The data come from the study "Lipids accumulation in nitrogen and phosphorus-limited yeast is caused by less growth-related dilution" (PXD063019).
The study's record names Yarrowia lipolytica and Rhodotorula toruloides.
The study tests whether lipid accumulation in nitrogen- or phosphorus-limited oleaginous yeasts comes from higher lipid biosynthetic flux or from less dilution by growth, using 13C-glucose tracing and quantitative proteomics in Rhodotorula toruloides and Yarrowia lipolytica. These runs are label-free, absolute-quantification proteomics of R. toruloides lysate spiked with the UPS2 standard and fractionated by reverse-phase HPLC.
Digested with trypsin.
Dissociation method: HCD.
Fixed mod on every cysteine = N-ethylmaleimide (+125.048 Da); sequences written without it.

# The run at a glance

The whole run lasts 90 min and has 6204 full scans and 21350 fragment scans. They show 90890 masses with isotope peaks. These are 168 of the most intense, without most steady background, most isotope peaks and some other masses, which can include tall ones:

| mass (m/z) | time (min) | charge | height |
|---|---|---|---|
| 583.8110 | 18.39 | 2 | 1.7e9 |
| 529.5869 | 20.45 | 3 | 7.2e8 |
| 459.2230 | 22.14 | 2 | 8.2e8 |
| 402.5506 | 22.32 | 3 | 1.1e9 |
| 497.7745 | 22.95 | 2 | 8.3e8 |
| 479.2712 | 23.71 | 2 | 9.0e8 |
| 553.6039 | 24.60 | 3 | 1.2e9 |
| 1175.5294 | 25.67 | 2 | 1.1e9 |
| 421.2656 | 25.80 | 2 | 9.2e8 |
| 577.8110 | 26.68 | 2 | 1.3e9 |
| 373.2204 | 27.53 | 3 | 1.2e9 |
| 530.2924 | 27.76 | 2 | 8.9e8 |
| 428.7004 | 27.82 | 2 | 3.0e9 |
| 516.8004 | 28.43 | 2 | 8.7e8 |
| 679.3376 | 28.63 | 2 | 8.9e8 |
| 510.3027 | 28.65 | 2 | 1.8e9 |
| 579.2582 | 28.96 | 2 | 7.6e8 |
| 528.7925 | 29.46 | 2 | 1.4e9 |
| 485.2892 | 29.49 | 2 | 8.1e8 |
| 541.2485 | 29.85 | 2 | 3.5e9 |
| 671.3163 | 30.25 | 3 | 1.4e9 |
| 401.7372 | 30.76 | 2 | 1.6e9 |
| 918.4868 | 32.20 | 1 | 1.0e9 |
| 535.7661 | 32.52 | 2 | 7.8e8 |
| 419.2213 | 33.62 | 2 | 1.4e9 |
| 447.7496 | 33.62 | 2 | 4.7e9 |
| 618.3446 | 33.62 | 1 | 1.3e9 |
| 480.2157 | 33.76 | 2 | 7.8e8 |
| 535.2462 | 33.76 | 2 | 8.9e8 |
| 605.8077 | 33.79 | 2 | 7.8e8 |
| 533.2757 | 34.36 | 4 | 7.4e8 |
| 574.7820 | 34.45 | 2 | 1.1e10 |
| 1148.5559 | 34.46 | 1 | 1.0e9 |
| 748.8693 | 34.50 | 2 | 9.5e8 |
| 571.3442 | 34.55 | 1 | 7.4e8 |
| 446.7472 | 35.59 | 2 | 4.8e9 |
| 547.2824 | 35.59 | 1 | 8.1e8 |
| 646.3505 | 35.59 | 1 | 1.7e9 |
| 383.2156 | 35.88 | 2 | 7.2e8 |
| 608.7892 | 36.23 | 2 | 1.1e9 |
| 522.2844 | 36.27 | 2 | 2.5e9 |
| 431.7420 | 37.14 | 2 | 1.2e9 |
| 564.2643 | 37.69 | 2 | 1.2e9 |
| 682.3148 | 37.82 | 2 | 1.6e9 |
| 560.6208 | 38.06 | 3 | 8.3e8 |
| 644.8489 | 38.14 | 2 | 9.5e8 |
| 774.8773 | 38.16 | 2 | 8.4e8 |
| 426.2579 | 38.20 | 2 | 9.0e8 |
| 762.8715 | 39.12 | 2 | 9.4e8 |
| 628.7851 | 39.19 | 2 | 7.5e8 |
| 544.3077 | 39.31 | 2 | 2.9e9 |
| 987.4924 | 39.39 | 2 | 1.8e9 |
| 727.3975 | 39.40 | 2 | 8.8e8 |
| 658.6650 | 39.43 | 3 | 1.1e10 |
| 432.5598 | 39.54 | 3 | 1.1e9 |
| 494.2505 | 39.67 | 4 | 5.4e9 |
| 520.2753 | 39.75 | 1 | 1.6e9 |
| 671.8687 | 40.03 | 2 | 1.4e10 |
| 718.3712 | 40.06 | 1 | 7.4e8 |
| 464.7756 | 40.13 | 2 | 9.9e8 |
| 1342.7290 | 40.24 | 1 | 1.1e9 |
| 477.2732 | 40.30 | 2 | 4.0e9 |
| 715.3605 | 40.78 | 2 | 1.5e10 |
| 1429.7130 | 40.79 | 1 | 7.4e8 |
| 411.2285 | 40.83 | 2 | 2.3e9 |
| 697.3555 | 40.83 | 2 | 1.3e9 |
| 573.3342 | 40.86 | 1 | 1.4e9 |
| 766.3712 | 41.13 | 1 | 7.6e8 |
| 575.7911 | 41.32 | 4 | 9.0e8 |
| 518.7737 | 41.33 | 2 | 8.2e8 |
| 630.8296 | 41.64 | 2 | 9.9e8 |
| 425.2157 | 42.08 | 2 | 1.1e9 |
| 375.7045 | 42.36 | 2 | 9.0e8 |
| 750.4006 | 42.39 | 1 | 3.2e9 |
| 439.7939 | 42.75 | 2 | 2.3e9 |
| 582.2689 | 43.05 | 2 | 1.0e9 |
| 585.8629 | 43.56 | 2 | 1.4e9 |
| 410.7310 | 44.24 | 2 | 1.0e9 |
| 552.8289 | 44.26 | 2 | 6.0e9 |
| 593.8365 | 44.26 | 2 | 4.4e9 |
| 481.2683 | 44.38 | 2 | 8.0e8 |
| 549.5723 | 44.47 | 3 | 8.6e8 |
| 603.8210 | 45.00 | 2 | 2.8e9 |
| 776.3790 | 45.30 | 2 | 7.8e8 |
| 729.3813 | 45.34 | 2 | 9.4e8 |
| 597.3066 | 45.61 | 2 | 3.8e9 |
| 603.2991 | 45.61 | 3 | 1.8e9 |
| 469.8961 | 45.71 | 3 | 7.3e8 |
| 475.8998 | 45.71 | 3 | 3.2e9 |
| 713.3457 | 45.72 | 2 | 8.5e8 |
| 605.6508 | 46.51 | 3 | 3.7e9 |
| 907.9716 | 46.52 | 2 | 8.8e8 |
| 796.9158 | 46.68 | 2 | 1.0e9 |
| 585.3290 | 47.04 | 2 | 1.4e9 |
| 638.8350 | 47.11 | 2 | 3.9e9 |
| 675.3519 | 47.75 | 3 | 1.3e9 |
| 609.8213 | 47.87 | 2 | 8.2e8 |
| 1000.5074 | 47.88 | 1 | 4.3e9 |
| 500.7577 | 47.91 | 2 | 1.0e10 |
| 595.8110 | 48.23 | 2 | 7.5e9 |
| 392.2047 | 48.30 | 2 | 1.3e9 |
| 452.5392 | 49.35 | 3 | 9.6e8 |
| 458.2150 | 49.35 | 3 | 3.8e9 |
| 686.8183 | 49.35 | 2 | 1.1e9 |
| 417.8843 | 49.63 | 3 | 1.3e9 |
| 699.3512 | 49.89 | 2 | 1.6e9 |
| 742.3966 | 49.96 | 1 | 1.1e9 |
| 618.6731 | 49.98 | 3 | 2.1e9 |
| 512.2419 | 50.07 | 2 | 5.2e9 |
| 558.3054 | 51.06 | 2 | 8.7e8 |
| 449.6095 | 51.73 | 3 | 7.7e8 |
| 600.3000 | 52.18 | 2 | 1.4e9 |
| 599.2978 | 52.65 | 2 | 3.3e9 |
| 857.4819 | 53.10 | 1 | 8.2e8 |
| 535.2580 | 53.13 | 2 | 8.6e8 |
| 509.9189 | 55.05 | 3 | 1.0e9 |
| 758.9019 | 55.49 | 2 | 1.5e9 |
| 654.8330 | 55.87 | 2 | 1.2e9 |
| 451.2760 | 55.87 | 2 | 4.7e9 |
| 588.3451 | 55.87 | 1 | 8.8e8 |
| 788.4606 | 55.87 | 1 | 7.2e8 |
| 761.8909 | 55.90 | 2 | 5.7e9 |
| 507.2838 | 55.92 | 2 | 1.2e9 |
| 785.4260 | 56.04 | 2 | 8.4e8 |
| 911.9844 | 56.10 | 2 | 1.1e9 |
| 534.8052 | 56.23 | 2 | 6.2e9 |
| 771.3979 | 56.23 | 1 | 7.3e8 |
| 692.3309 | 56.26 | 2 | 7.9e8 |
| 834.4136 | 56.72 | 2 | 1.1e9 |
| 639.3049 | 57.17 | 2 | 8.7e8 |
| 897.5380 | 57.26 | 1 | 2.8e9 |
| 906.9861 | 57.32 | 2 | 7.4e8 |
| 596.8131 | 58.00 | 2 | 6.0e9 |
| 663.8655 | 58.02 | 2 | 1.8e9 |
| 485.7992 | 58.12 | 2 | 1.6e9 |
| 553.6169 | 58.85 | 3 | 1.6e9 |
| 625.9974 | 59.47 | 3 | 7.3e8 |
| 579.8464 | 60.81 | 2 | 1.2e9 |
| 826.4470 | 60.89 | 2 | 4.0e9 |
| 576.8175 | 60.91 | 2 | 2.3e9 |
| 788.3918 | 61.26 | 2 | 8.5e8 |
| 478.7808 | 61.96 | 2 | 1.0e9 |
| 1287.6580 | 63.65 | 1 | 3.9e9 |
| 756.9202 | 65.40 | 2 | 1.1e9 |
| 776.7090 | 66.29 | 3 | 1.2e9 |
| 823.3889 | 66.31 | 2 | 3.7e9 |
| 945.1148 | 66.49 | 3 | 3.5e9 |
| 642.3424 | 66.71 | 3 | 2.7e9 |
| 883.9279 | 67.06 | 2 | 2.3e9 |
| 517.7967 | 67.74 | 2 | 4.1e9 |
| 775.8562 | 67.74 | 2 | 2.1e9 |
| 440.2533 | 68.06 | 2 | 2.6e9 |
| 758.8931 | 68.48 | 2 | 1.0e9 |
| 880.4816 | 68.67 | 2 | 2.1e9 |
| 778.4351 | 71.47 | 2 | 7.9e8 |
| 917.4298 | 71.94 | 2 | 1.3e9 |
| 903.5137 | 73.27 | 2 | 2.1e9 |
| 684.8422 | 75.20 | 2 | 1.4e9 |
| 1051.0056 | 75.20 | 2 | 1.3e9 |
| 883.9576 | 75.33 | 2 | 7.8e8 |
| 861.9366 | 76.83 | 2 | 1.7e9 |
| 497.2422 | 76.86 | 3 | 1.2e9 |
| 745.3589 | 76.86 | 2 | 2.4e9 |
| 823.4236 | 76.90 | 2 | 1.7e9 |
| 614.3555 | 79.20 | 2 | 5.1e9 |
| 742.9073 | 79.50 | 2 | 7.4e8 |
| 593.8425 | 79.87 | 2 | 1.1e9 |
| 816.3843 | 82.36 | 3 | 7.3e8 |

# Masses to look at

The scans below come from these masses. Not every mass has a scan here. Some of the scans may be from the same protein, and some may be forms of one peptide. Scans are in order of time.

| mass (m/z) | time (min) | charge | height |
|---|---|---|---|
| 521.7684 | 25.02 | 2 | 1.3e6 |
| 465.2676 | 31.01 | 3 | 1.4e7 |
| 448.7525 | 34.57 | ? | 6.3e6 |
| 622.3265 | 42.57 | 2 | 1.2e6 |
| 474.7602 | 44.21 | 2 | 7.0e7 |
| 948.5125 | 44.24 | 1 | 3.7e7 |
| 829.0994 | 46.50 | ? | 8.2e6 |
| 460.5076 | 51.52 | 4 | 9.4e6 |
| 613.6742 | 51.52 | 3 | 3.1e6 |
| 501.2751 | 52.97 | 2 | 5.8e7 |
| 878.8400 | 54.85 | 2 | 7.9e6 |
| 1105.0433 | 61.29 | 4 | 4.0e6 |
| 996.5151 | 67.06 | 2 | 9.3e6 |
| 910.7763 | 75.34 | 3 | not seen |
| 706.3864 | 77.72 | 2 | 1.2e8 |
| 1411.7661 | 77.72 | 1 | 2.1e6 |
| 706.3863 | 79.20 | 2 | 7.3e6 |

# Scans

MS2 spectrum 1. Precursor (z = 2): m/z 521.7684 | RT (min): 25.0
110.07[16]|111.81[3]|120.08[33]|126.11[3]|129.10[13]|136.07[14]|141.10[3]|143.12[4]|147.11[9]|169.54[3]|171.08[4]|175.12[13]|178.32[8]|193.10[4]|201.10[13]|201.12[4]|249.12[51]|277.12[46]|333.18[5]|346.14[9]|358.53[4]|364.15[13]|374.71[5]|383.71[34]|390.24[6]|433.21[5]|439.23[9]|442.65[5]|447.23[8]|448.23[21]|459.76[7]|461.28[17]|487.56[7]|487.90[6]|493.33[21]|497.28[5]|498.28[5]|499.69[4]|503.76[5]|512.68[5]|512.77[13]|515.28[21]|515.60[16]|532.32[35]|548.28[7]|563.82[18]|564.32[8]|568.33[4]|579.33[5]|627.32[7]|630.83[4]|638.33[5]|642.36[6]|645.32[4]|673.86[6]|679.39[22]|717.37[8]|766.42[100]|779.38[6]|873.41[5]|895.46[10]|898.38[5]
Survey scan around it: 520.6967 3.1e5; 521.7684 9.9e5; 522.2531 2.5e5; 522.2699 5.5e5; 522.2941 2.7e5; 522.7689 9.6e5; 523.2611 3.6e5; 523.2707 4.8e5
First choice: FESFAASRK (0.99)
From: non-specific serine/threonine protein kinase (FGENESH: predicted gene_1.596, A0A0K3C8B4)
What each peak is: 147.11 y1, 390.24 y3, 461.28 y4, 532.32 y5, 679.39 y6, 766.42 y7, 383.71 y7^2, 895.46 y8, 448.23 y8^2, 277.12 b2, 364.15 b3, 129.10 y1-H2O, 374.71 y7-H2O^2, 439.23 y8-H2O^2, 346.14 b3-H2O, 249.12 a2, 512.77 prec-H2O^2, 120.08 imm(F)

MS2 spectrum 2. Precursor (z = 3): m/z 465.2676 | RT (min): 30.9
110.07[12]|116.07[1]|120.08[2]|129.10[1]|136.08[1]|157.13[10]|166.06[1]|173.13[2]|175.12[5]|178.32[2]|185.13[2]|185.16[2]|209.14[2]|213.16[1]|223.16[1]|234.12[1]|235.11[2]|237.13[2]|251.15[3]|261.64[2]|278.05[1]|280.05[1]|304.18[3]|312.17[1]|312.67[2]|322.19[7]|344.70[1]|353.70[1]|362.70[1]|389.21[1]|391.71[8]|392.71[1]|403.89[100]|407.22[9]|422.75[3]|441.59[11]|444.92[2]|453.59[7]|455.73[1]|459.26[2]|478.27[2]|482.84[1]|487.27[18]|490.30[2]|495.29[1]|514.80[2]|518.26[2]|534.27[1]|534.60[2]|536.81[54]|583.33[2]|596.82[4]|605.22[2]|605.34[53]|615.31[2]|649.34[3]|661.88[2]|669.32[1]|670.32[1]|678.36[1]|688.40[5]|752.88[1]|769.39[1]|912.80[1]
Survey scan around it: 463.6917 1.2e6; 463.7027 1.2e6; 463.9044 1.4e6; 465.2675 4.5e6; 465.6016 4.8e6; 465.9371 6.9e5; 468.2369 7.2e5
First choice: ALHVERPTTLTR (0.99)
From: cysteine--tRNA ligase (RHTO0S_09e04852g, A0A061B3H2)
What each peak is: 175.12 y1, 490.30 y4, 688.40 y6, 344.70 y6^2, 422.75 y7^2, 487.27 y8^2, 536.81 y9^2, 605.34 y10^2, 403.89 y10^3, 661.88 y11^2, 441.59 y11^3, 185.13 b2, 322.19 b3, 353.70 b6^2, 478.27 y8-H2O^2, 596.82 y10-NH3^2, 304.18 b3-H2O, 157.13 a2, 459.26 prec-H2O^3, 209.14 internal HV-CO, 223.16 internal LH-CO, 237.13 internal HV, 251.15 internal LH, 110.07 imm(H)

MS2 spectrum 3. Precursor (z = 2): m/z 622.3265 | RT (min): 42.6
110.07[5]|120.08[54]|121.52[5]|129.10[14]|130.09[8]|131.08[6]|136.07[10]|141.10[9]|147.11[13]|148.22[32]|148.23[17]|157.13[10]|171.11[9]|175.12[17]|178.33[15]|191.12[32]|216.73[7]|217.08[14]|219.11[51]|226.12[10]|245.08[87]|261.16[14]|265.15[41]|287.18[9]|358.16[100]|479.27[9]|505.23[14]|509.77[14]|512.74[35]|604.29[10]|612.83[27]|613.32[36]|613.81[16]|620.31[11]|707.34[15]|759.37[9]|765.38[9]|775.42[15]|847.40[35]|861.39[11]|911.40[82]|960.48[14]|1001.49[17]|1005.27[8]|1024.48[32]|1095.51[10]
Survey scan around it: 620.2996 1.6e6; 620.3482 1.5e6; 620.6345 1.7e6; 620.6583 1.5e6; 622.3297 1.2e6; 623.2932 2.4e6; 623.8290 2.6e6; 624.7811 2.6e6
First choice: not identified

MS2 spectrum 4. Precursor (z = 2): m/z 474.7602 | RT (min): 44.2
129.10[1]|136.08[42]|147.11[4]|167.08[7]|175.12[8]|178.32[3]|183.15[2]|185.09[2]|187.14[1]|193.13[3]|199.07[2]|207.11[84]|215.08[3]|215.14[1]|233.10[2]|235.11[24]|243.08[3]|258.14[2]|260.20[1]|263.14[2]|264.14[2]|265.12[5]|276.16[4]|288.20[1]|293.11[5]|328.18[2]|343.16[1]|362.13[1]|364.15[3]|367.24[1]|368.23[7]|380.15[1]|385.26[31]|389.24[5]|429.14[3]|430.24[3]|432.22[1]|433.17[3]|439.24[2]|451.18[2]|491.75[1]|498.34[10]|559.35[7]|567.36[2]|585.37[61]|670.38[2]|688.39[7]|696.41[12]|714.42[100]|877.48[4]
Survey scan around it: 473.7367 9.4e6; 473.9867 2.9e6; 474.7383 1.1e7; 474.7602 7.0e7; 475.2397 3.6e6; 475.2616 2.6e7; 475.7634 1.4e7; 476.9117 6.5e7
First choice: AYESLPLR (0.99)
From: Proteasome 26S subunit (FGENESH: predicted gene_5.108, A0A0K3CDM6)
What each peak is: 175.12 y1, 288.20 y2, 385.26 y3, 498.34 y4, 585.37 y5, 714.42 y6, 877.48 y7, 439.24 y7^2, 235.11 b2, 364.15 b3, 451.18 b4, 367.24 y3-H2O, 368.23 y3-NH3, 567.36 y5-H2O, 696.41 y6-H2O, 430.24 y7-H2O^2, 433.17 b4-H2O, 207.11 a2, 265.12 internal YE-CO, 293.11 internal YE, 362.13 internal YES-H2O, 380.15 internal YES, 136.08 imm(Y)

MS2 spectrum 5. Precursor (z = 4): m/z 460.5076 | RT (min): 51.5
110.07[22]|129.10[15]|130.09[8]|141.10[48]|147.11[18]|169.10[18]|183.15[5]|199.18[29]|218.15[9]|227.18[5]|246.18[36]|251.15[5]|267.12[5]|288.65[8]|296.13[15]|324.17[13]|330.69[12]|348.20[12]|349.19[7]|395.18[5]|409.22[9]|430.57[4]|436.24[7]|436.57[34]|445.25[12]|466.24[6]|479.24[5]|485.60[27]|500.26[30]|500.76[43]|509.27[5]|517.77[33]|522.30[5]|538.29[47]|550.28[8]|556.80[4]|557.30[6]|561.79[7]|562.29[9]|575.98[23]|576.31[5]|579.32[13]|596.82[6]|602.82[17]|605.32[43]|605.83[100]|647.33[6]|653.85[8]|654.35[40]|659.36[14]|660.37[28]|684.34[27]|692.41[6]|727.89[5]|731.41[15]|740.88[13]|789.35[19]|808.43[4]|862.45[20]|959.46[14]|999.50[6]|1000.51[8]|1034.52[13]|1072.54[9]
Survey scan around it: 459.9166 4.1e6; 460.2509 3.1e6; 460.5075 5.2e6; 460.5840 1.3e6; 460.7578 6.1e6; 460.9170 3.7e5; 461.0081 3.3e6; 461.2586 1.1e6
First choice: LISAHLGIPEQYRDVK (0.99)
From: MICOS complex subunit (RHTO0S_19e00496g, A0A061BNJ2)
What each peak is: 147.11 y1, 246.18 y2, 808.43 y6, 1034.52 y8, 517.77 y8^2, 602.82 y10^2, 659.36 y11^2, 727.89 y12^2, 485.60 y12^3, 509.27 y13^3, 538.29 y14^3, 575.98 y15^3, 227.18 b2, 692.41 b7, 129.10 y1-H2O, 130.09 y1-NH3, 199.18 a2, 296.13 internal SAH, 409.22 internal ISAH, 789.35 internal PEQYRD, 110.07 imm(H)

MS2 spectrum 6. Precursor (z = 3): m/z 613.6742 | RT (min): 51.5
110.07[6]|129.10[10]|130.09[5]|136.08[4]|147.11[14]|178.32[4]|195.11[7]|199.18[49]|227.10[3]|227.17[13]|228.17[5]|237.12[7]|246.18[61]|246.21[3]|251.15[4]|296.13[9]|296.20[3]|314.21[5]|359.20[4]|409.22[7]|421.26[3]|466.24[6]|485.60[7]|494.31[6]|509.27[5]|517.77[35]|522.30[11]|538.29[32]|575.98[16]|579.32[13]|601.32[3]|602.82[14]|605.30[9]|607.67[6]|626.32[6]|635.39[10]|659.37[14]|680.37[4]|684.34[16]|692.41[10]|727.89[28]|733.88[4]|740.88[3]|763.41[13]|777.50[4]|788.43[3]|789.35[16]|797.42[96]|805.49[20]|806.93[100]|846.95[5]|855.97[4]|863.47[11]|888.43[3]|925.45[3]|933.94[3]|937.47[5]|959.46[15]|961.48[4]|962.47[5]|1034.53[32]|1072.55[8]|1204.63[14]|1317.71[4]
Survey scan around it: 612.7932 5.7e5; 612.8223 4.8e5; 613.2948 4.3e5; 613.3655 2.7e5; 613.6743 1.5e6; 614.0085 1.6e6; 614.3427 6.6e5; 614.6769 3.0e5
The same neutral mass as scan 5, at another charge and at about the same time. Recurring here: that scan's y2, y8, y8^2, y10^2, y11^2, y12^2, y14^3 and y15^3.
First choice: LISAHLGIPEQYRDVK (0.98)
From: MICOS complex subunit (RHTO0S_19e00496g, A0A061BNJ2)
What each peak is: 147.11 y1, 246.18 y2, 680.37 y5, 937.47 y7, 1034.53 y8, 517.77 y8^2, 1204.63 y10, 602.82 y10^2, 1317.71 y11, 659.37 y11^2, 727.89 y12^2, 763.41 y13^2, 806.93 y14^2, 538.29 y14^3, 863.47 y15^2, 575.98 y15^3, 227.17 b2, 314.21 b3, 522.30 b5, 635.39 b6, 692.41 b7, 805.49 b8, 797.42 b14^2, 846.95 b15^2, 129.10 y1-H2O, 130.09 y1-NH3, 228.17 y2-H2O, 296.20 b3-H2O, 199.18 a2, 494.31 a5, 777.50 a8, 607.67 prec-H2O^3, 227.10 internal PE, 251.15 internal HL, 296.13 internal SAH, 409.22 internal ISAH, 421.26 internal HLGI, 789.35 internal PEQYRD, 110.07 imm(H), 136.08 imm(Y)

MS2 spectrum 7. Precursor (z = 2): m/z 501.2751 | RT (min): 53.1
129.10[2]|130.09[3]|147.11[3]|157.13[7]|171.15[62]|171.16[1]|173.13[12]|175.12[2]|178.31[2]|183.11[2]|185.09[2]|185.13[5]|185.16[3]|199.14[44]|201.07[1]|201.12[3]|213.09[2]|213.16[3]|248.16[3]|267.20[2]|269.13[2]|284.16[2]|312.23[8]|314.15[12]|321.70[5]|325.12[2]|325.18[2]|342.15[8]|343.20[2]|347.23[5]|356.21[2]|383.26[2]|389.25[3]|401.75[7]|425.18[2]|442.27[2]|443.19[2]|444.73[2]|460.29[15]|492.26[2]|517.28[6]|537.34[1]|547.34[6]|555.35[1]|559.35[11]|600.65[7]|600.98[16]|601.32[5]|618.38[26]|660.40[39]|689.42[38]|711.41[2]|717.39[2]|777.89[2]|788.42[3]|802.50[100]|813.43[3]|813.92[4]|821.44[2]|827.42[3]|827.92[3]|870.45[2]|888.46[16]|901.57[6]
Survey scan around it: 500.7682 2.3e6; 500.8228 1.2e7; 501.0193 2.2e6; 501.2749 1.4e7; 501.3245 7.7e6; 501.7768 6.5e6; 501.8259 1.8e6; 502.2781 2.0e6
First choice: LCTVATLR (0.99)
From: Albumin (ALB, P02768, Homo sapiens), a common contaminant
What each peak is: 175.12 y1, 389.25 y3, 460.29 y4, 559.35 y5, 660.40 y6, 888.46 y7, 444.73 y7^2, 342.15 b2, 443.19 b3, 827.42 b7, 321.70 y6-H2O^2, 870.45 y7-H2O, 425.18 b3-H2O, 314.15 a2, 492.26 prec-H2O^2
Looks chimeric with: VVLAASIVTK, 2+, precursor 500.82. Ions: 147.11 y1, 199.14 b2, 248.16 y2, 312.23 b3, 347.23 y3, 383.26 b4, 547.34 y5, 618.38 y6, 689.42 y7, 802.50 y8, 901.57 y9

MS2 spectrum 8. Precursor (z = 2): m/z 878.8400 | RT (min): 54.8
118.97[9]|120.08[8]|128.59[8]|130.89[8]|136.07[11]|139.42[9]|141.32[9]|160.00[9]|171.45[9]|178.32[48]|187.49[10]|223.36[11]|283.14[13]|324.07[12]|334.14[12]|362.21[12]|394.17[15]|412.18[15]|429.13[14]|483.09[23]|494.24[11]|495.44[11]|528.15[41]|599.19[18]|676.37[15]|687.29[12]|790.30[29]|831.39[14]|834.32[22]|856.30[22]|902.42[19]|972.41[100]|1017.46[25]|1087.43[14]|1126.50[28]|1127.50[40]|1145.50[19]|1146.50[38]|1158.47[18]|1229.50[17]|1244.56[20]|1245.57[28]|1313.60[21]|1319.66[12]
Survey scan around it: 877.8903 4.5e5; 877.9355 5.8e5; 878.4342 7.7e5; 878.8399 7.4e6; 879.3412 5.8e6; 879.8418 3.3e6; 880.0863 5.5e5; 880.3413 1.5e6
First choice: CCAAADPHECYAK (0.90)
From: Albumin (ALB, P02768, Homo sapiens), a common contaminant
What each peak is: 972.41 y7, 1087.43 y8, 1158.47 y9, 1229.50 y10, 528.15 b3, 599.19 b4, 136.07 imm(Y)

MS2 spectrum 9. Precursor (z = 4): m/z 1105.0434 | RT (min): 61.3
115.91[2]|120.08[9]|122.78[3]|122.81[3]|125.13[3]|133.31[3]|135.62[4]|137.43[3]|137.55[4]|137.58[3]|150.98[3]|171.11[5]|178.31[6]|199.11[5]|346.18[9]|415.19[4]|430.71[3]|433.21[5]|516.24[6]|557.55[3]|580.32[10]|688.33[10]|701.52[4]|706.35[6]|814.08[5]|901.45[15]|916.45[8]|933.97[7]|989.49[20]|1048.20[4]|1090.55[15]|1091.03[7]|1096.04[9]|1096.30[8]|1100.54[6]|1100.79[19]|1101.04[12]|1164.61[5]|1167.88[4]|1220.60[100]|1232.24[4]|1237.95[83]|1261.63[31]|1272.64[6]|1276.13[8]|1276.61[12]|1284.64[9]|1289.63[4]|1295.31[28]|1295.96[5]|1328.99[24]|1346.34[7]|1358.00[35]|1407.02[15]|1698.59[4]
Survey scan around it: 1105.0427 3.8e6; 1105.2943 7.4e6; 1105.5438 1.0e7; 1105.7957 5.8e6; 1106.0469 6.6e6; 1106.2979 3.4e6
First choice: TPFSTTAPLNRPSYASSAQPYPSRPPQLQPYDSYAPPPNR (0.90)
From: BY PROTMAP: gi|472586232|gb|EMS23760.1| Zn(2)-C6 fungal-type transcription factor [Rhodosporidium toruloides NP11] gi|647397682|emb|CDR40918.1| RHTO0S05e08834g1_1 [Rhodosporidium toruloides] (FGENESH: predicted gene_12.223, A0A0K3CND3)
What each peak is: 580.32 y5, 901.45 y8, 1276.61 y11, 1090.55 y19^2, 1220.60 y21^2, 1284.64 y22^2, 1237.95 y33^3, 1261.63 y34^3, 1295.31 y35^3, 1328.99 y36^3, 1358.00 y37^3, 1407.02 y38^3, 199.11 b2, 346.18 b3, 433.21 b4, 706.35 b7, 989.49 b19^2, 1289.63 b24^2, 1276.13 y22-NH3^2, 415.19 b4-H2O, 516.24 b5-H2O, 688.33 b7-H2O, 916.45 b18-H2O^2, 171.11 a2, 1100.54 prec-H2O^4, 1100.79 prec-NH3^4, 120.08 imm(F), 1101.04 prec-NH3^4 iso1

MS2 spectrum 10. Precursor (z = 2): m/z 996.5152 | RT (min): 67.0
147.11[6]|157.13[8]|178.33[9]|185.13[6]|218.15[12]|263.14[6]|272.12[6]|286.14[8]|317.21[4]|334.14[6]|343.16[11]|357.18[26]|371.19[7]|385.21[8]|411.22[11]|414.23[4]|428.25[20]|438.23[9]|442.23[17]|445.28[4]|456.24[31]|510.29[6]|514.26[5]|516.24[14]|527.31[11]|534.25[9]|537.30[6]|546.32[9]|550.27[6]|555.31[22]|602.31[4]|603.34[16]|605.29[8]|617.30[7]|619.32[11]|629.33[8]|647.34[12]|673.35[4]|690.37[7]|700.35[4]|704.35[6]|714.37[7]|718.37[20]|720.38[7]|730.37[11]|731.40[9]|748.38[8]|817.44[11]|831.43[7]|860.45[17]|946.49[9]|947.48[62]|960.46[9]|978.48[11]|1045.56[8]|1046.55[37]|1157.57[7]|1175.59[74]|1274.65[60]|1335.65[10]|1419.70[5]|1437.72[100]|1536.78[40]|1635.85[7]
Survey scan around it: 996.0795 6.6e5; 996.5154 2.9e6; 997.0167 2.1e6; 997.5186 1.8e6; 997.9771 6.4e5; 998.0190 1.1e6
First choice: ALGDVVYVEVSEQGTQVAK (0.99)
From: Glycine cleavage system H protein (FGENESH: predicted gene_7.77, A0A0K3CKV1)
What each peak is: 147.11 y1, 218.15 y2, 317.21 y3, 445.28 y4, 546.32 y5, 603.34 y6, 731.40 y7, 860.45 y8, 947.48 y9, 1046.55 y10, 1175.59 y11, 1274.65 y12, 1437.72 y13, 1536.78 y14, 1635.85 y15, 185.13 b2, 357.18 b4, 456.24 b5, 555.31 b6, 718.37 b7, 817.44 b8, 946.49 b9, 428.25 y4-NH3, 1157.57 y11-H2O, 1419.70 y13-H2O, 438.23 b5-H2O, 537.30 b6-H2O, 157.13 a2, 527.31 a6, 263.14 internal VY, 272.12 internal GDV, 286.14 internal LGD, 371.19 internal GDVV, 385.21 internal LGDV

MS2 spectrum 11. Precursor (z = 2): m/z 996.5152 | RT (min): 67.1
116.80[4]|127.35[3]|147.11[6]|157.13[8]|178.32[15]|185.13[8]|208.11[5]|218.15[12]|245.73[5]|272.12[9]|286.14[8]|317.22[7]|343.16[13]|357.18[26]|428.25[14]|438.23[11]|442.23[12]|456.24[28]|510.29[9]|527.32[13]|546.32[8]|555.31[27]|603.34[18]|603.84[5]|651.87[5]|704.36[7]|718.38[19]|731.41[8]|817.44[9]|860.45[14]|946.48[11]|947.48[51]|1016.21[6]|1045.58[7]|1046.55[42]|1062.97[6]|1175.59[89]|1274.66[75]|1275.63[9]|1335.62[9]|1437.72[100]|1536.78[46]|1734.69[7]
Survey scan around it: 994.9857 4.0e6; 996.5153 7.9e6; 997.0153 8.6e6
Same precursor as scan 10 and at about the same time. Recurring here: that scan's y7, y8, y9, y10, y11, y12, y13 and y14.
First choice: ALGDVVYVEVSEQGTQVAK (0.99)
From: Glycine cleavage system H protein (FGENESH: predicted gene_7.77, A0A0K3CKV1)
What each peak is: 147.11 y1, 218.15 y2, 317.22 y3, 546.32 y5, 603.34 y6, 731.41 y7, 860.45 y8, 947.48 y9, 1046.55 y10, 1175.59 y11, 1274.66 y12, 1437.72 y13, 1536.78 y14, 185.13 b2, 357.18 b4, 456.24 b5, 555.31 b6, 718.38 b7, 817.44 b8, 946.48 b9, 428.25 y4-NH3, 438.23 b5-H2O, 157.13 a2, 527.32 a6, 272.12 internal GDV, 286.14 internal LGD

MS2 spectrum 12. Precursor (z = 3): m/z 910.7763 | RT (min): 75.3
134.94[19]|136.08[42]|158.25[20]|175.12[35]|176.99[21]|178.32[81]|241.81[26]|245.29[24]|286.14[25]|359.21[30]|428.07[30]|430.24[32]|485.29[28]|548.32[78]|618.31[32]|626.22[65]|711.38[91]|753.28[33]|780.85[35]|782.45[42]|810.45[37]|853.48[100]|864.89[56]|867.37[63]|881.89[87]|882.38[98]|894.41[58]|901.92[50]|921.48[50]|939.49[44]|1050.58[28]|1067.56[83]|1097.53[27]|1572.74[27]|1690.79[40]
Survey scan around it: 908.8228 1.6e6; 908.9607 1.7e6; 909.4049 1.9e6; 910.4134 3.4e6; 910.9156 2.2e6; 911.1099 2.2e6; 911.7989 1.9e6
First choice: RGSIAPSIAPSTYYDGSIFEGMAPSR (0.90)
From: Cdk-related kinase 1 (FGENESH: predicted gene_9.440, A0A0K3CJW7)
What each peak is: 175.12 y1, 359.21 y3, 430.24 y4, 618.31 y6, 894.41 y8, 485.29 b5, 782.45 b8, 853.48 b9, 881.89 y16-H2O^2, 882.38 y16-NH3^2, 136.08 imm(Y)

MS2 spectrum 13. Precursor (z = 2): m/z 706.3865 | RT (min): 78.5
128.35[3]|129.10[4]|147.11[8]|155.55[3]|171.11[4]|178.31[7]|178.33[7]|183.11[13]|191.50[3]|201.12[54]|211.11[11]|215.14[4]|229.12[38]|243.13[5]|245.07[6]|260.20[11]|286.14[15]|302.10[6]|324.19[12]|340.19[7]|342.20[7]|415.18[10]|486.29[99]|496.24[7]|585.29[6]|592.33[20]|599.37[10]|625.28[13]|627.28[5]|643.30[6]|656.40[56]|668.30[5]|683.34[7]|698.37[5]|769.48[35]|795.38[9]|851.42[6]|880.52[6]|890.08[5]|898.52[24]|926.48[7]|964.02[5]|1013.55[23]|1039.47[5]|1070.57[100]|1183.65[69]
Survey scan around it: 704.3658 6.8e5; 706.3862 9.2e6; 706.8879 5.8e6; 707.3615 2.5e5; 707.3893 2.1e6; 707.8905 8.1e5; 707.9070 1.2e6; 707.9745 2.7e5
First choice: EVLGDELGLPELK (0.99)
From: BY PROTMAP: gi|472586208|gb|EMS23736.1| translation Initiation factor eIF-4e [Rhodosporidium toruloides NP11] gi|647397706|emb|CDR40942.1| RHTO0S05e09362g1_1 [Rhodosporidium toruloides] (FGENESH: predicted gene_12.247, A0A0K3CSQ7)
What each peak is: 147.11 y1, 260.20 y2, 486.29 y4, 599.37 y5, 656.40 y6, 769.48 y7, 898.52 y8, 1013.55 y9, 1070.57 y10, 1183.65 y11, 592.33 y11^2, 229.12 b2, 342.20 b3, 643.30 b6, 926.48 b9, 129.10 y1-H2O, 880.52 y8-H2O, 211.11 b2-H2O, 324.19 b3-H2O, 496.24 b5-H2O, 625.28 b6-H2O, 795.38 b8-H2O, 201.12 a2, 243.13 internal EL, 245.07 internal DE, 286.14 internal LGD, 302.10 internal GDE, 340.19 internal LPE, 415.18 internal LGDE

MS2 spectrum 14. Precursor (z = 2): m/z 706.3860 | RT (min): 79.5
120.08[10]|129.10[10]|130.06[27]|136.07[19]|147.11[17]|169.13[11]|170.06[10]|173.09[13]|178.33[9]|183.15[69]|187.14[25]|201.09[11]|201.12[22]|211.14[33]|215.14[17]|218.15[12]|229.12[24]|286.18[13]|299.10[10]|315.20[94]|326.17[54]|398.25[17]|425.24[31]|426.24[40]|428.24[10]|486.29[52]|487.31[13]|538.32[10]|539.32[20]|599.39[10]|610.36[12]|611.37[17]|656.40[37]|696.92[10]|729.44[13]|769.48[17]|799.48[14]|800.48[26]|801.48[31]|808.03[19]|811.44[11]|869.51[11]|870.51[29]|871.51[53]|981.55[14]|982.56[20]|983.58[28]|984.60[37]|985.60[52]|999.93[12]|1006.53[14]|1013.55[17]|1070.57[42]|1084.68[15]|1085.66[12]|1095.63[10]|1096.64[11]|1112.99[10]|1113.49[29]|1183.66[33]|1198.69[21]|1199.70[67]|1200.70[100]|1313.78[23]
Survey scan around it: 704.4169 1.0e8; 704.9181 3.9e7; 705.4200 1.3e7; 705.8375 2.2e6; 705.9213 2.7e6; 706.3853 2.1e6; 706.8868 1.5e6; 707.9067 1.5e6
Same precursor as scan 13. Shared peaks include scan 13's b2, y1, y4, y6, y7, y9, y10 and y11.
First choice: EVLGDELGLPELK (0.99)
From: BY PROTMAP: gi|472586208|gb|EMS23736.1| translation Initiation factor eIF-4e [Rhodosporidium toruloides NP11] gi|647397706|emb|CDR40942.1| RHTO0S05e09362g1_1 [Rhodosporidium toruloides] (FGENESH: predicted gene_12.247, A0A0K3CSQ7)
What each peak is: 147.11 y1, 486.29 y4, 656.40 y6, 769.48 y7, 1013.55 y9, 1070.57 y10, 1183.66 y11, 229.12 b2, 129.10 y1-H2O, 201.12 a2

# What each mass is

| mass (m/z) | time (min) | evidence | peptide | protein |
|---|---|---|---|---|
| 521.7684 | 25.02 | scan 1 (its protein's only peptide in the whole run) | FESFAASRK | non-specific serine/threonine protein kinase (A0A0K3C8B4) (rests on one peptide) |
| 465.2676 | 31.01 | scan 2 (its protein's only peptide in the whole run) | ALHVERPTTLTR | cysteine--tRNA ligase (A0A061B3H2) (rests on one peptide) |
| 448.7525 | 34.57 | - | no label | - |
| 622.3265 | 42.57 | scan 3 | no label | - |
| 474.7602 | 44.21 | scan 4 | AYESLPLR | Proteasome 26S subunit (A0A0K3CDM6) |
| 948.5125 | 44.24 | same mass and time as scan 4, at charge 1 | AYESLPLR | Proteasome 26S subunit (A0A0K3CDM6) |
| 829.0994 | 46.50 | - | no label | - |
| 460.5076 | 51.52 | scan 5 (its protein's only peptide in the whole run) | LISAHLGIPEQYRDVK | MICOS complex subunit (A0A061BNJ2) (rests on one peptide) |
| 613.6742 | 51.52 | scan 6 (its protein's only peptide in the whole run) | LISAHLGIPEQYRDVK | MICOS complex subunit (A0A061BNJ2) (rests on one peptide) |
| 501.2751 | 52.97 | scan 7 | LCTVATLR | ALB of Homo sapiens, a contaminant |
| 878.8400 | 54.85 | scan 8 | CCAAADPHECYAK | ALB of Homo sapiens, a contaminant |
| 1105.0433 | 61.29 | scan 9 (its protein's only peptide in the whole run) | TPFSTTAPLNRPSYASSAQPYPSRPPQLQPYDSYAPPPNR | BY PROTMAP: gi|472586232|gb|EMS23760.1| Zn(2)-C6 fungal-type transcription factor [Rhodosporidium toruloides NP11] gi|647397682|emb|CDR40918.1| RHTO0S05e08834g1_1 [Rhodosporidium toruloides] (A0A0K3CND3) (rests on one peptide) |
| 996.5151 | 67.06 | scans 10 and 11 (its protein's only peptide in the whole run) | ALGDVVYVEVSEQGTQVAK | Glycine cleavage system H protein (A0A0K3CKV1) (rests on one peptide) |
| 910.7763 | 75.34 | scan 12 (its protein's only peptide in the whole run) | RGSIAPSIAPSTYYDGSIFEGMAPSR | Cdk-related kinase 1 (A0A0K3CJW7) (rests on one peptide) |
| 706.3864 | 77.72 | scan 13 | EVLGDELGLPELK | BY PROTMAP: gi|472586208|gb|EMS23736.1| translation Initiation factor eIF-4e [Rhodosporidium toruloides NP11] gi|647397706|emb|CDR40942.1| RHTO0S05e09362g1_1 [Rhodosporidium toruloides] (A0A0K3CSQ7) |
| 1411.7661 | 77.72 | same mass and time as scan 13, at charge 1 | EVLGDELGLPELK | BY PROTMAP: gi|472586208|gb|EMS23736.1| translation Initiation factor eIF-4e [Rhodosporidium toruloides NP11] gi|647397706|emb|CDR40942.1| RHTO0S05e09362g1_1 [Rhodosporidium toruloides] (A0A0K3CSQ7) |
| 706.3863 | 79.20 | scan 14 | EVLGDELGLPELK | BY PROTMAP: gi|472586208|gb|EMS23736.1| translation Initiation factor eIF-4e [Rhodosporidium toruloides NP11] gi|647397706|emb|CDR40942.1| RHTO0S05e09362g1_1 [Rhodosporidium toruloides] (A0A0K3CSQ7) |

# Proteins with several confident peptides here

- Scans 7 and 8: 2 peptides of Albumin (ALB, P02768, Homo sapiens), a common contaminant. These scans cover residues 98-105 and 384-396 of its 609 residues.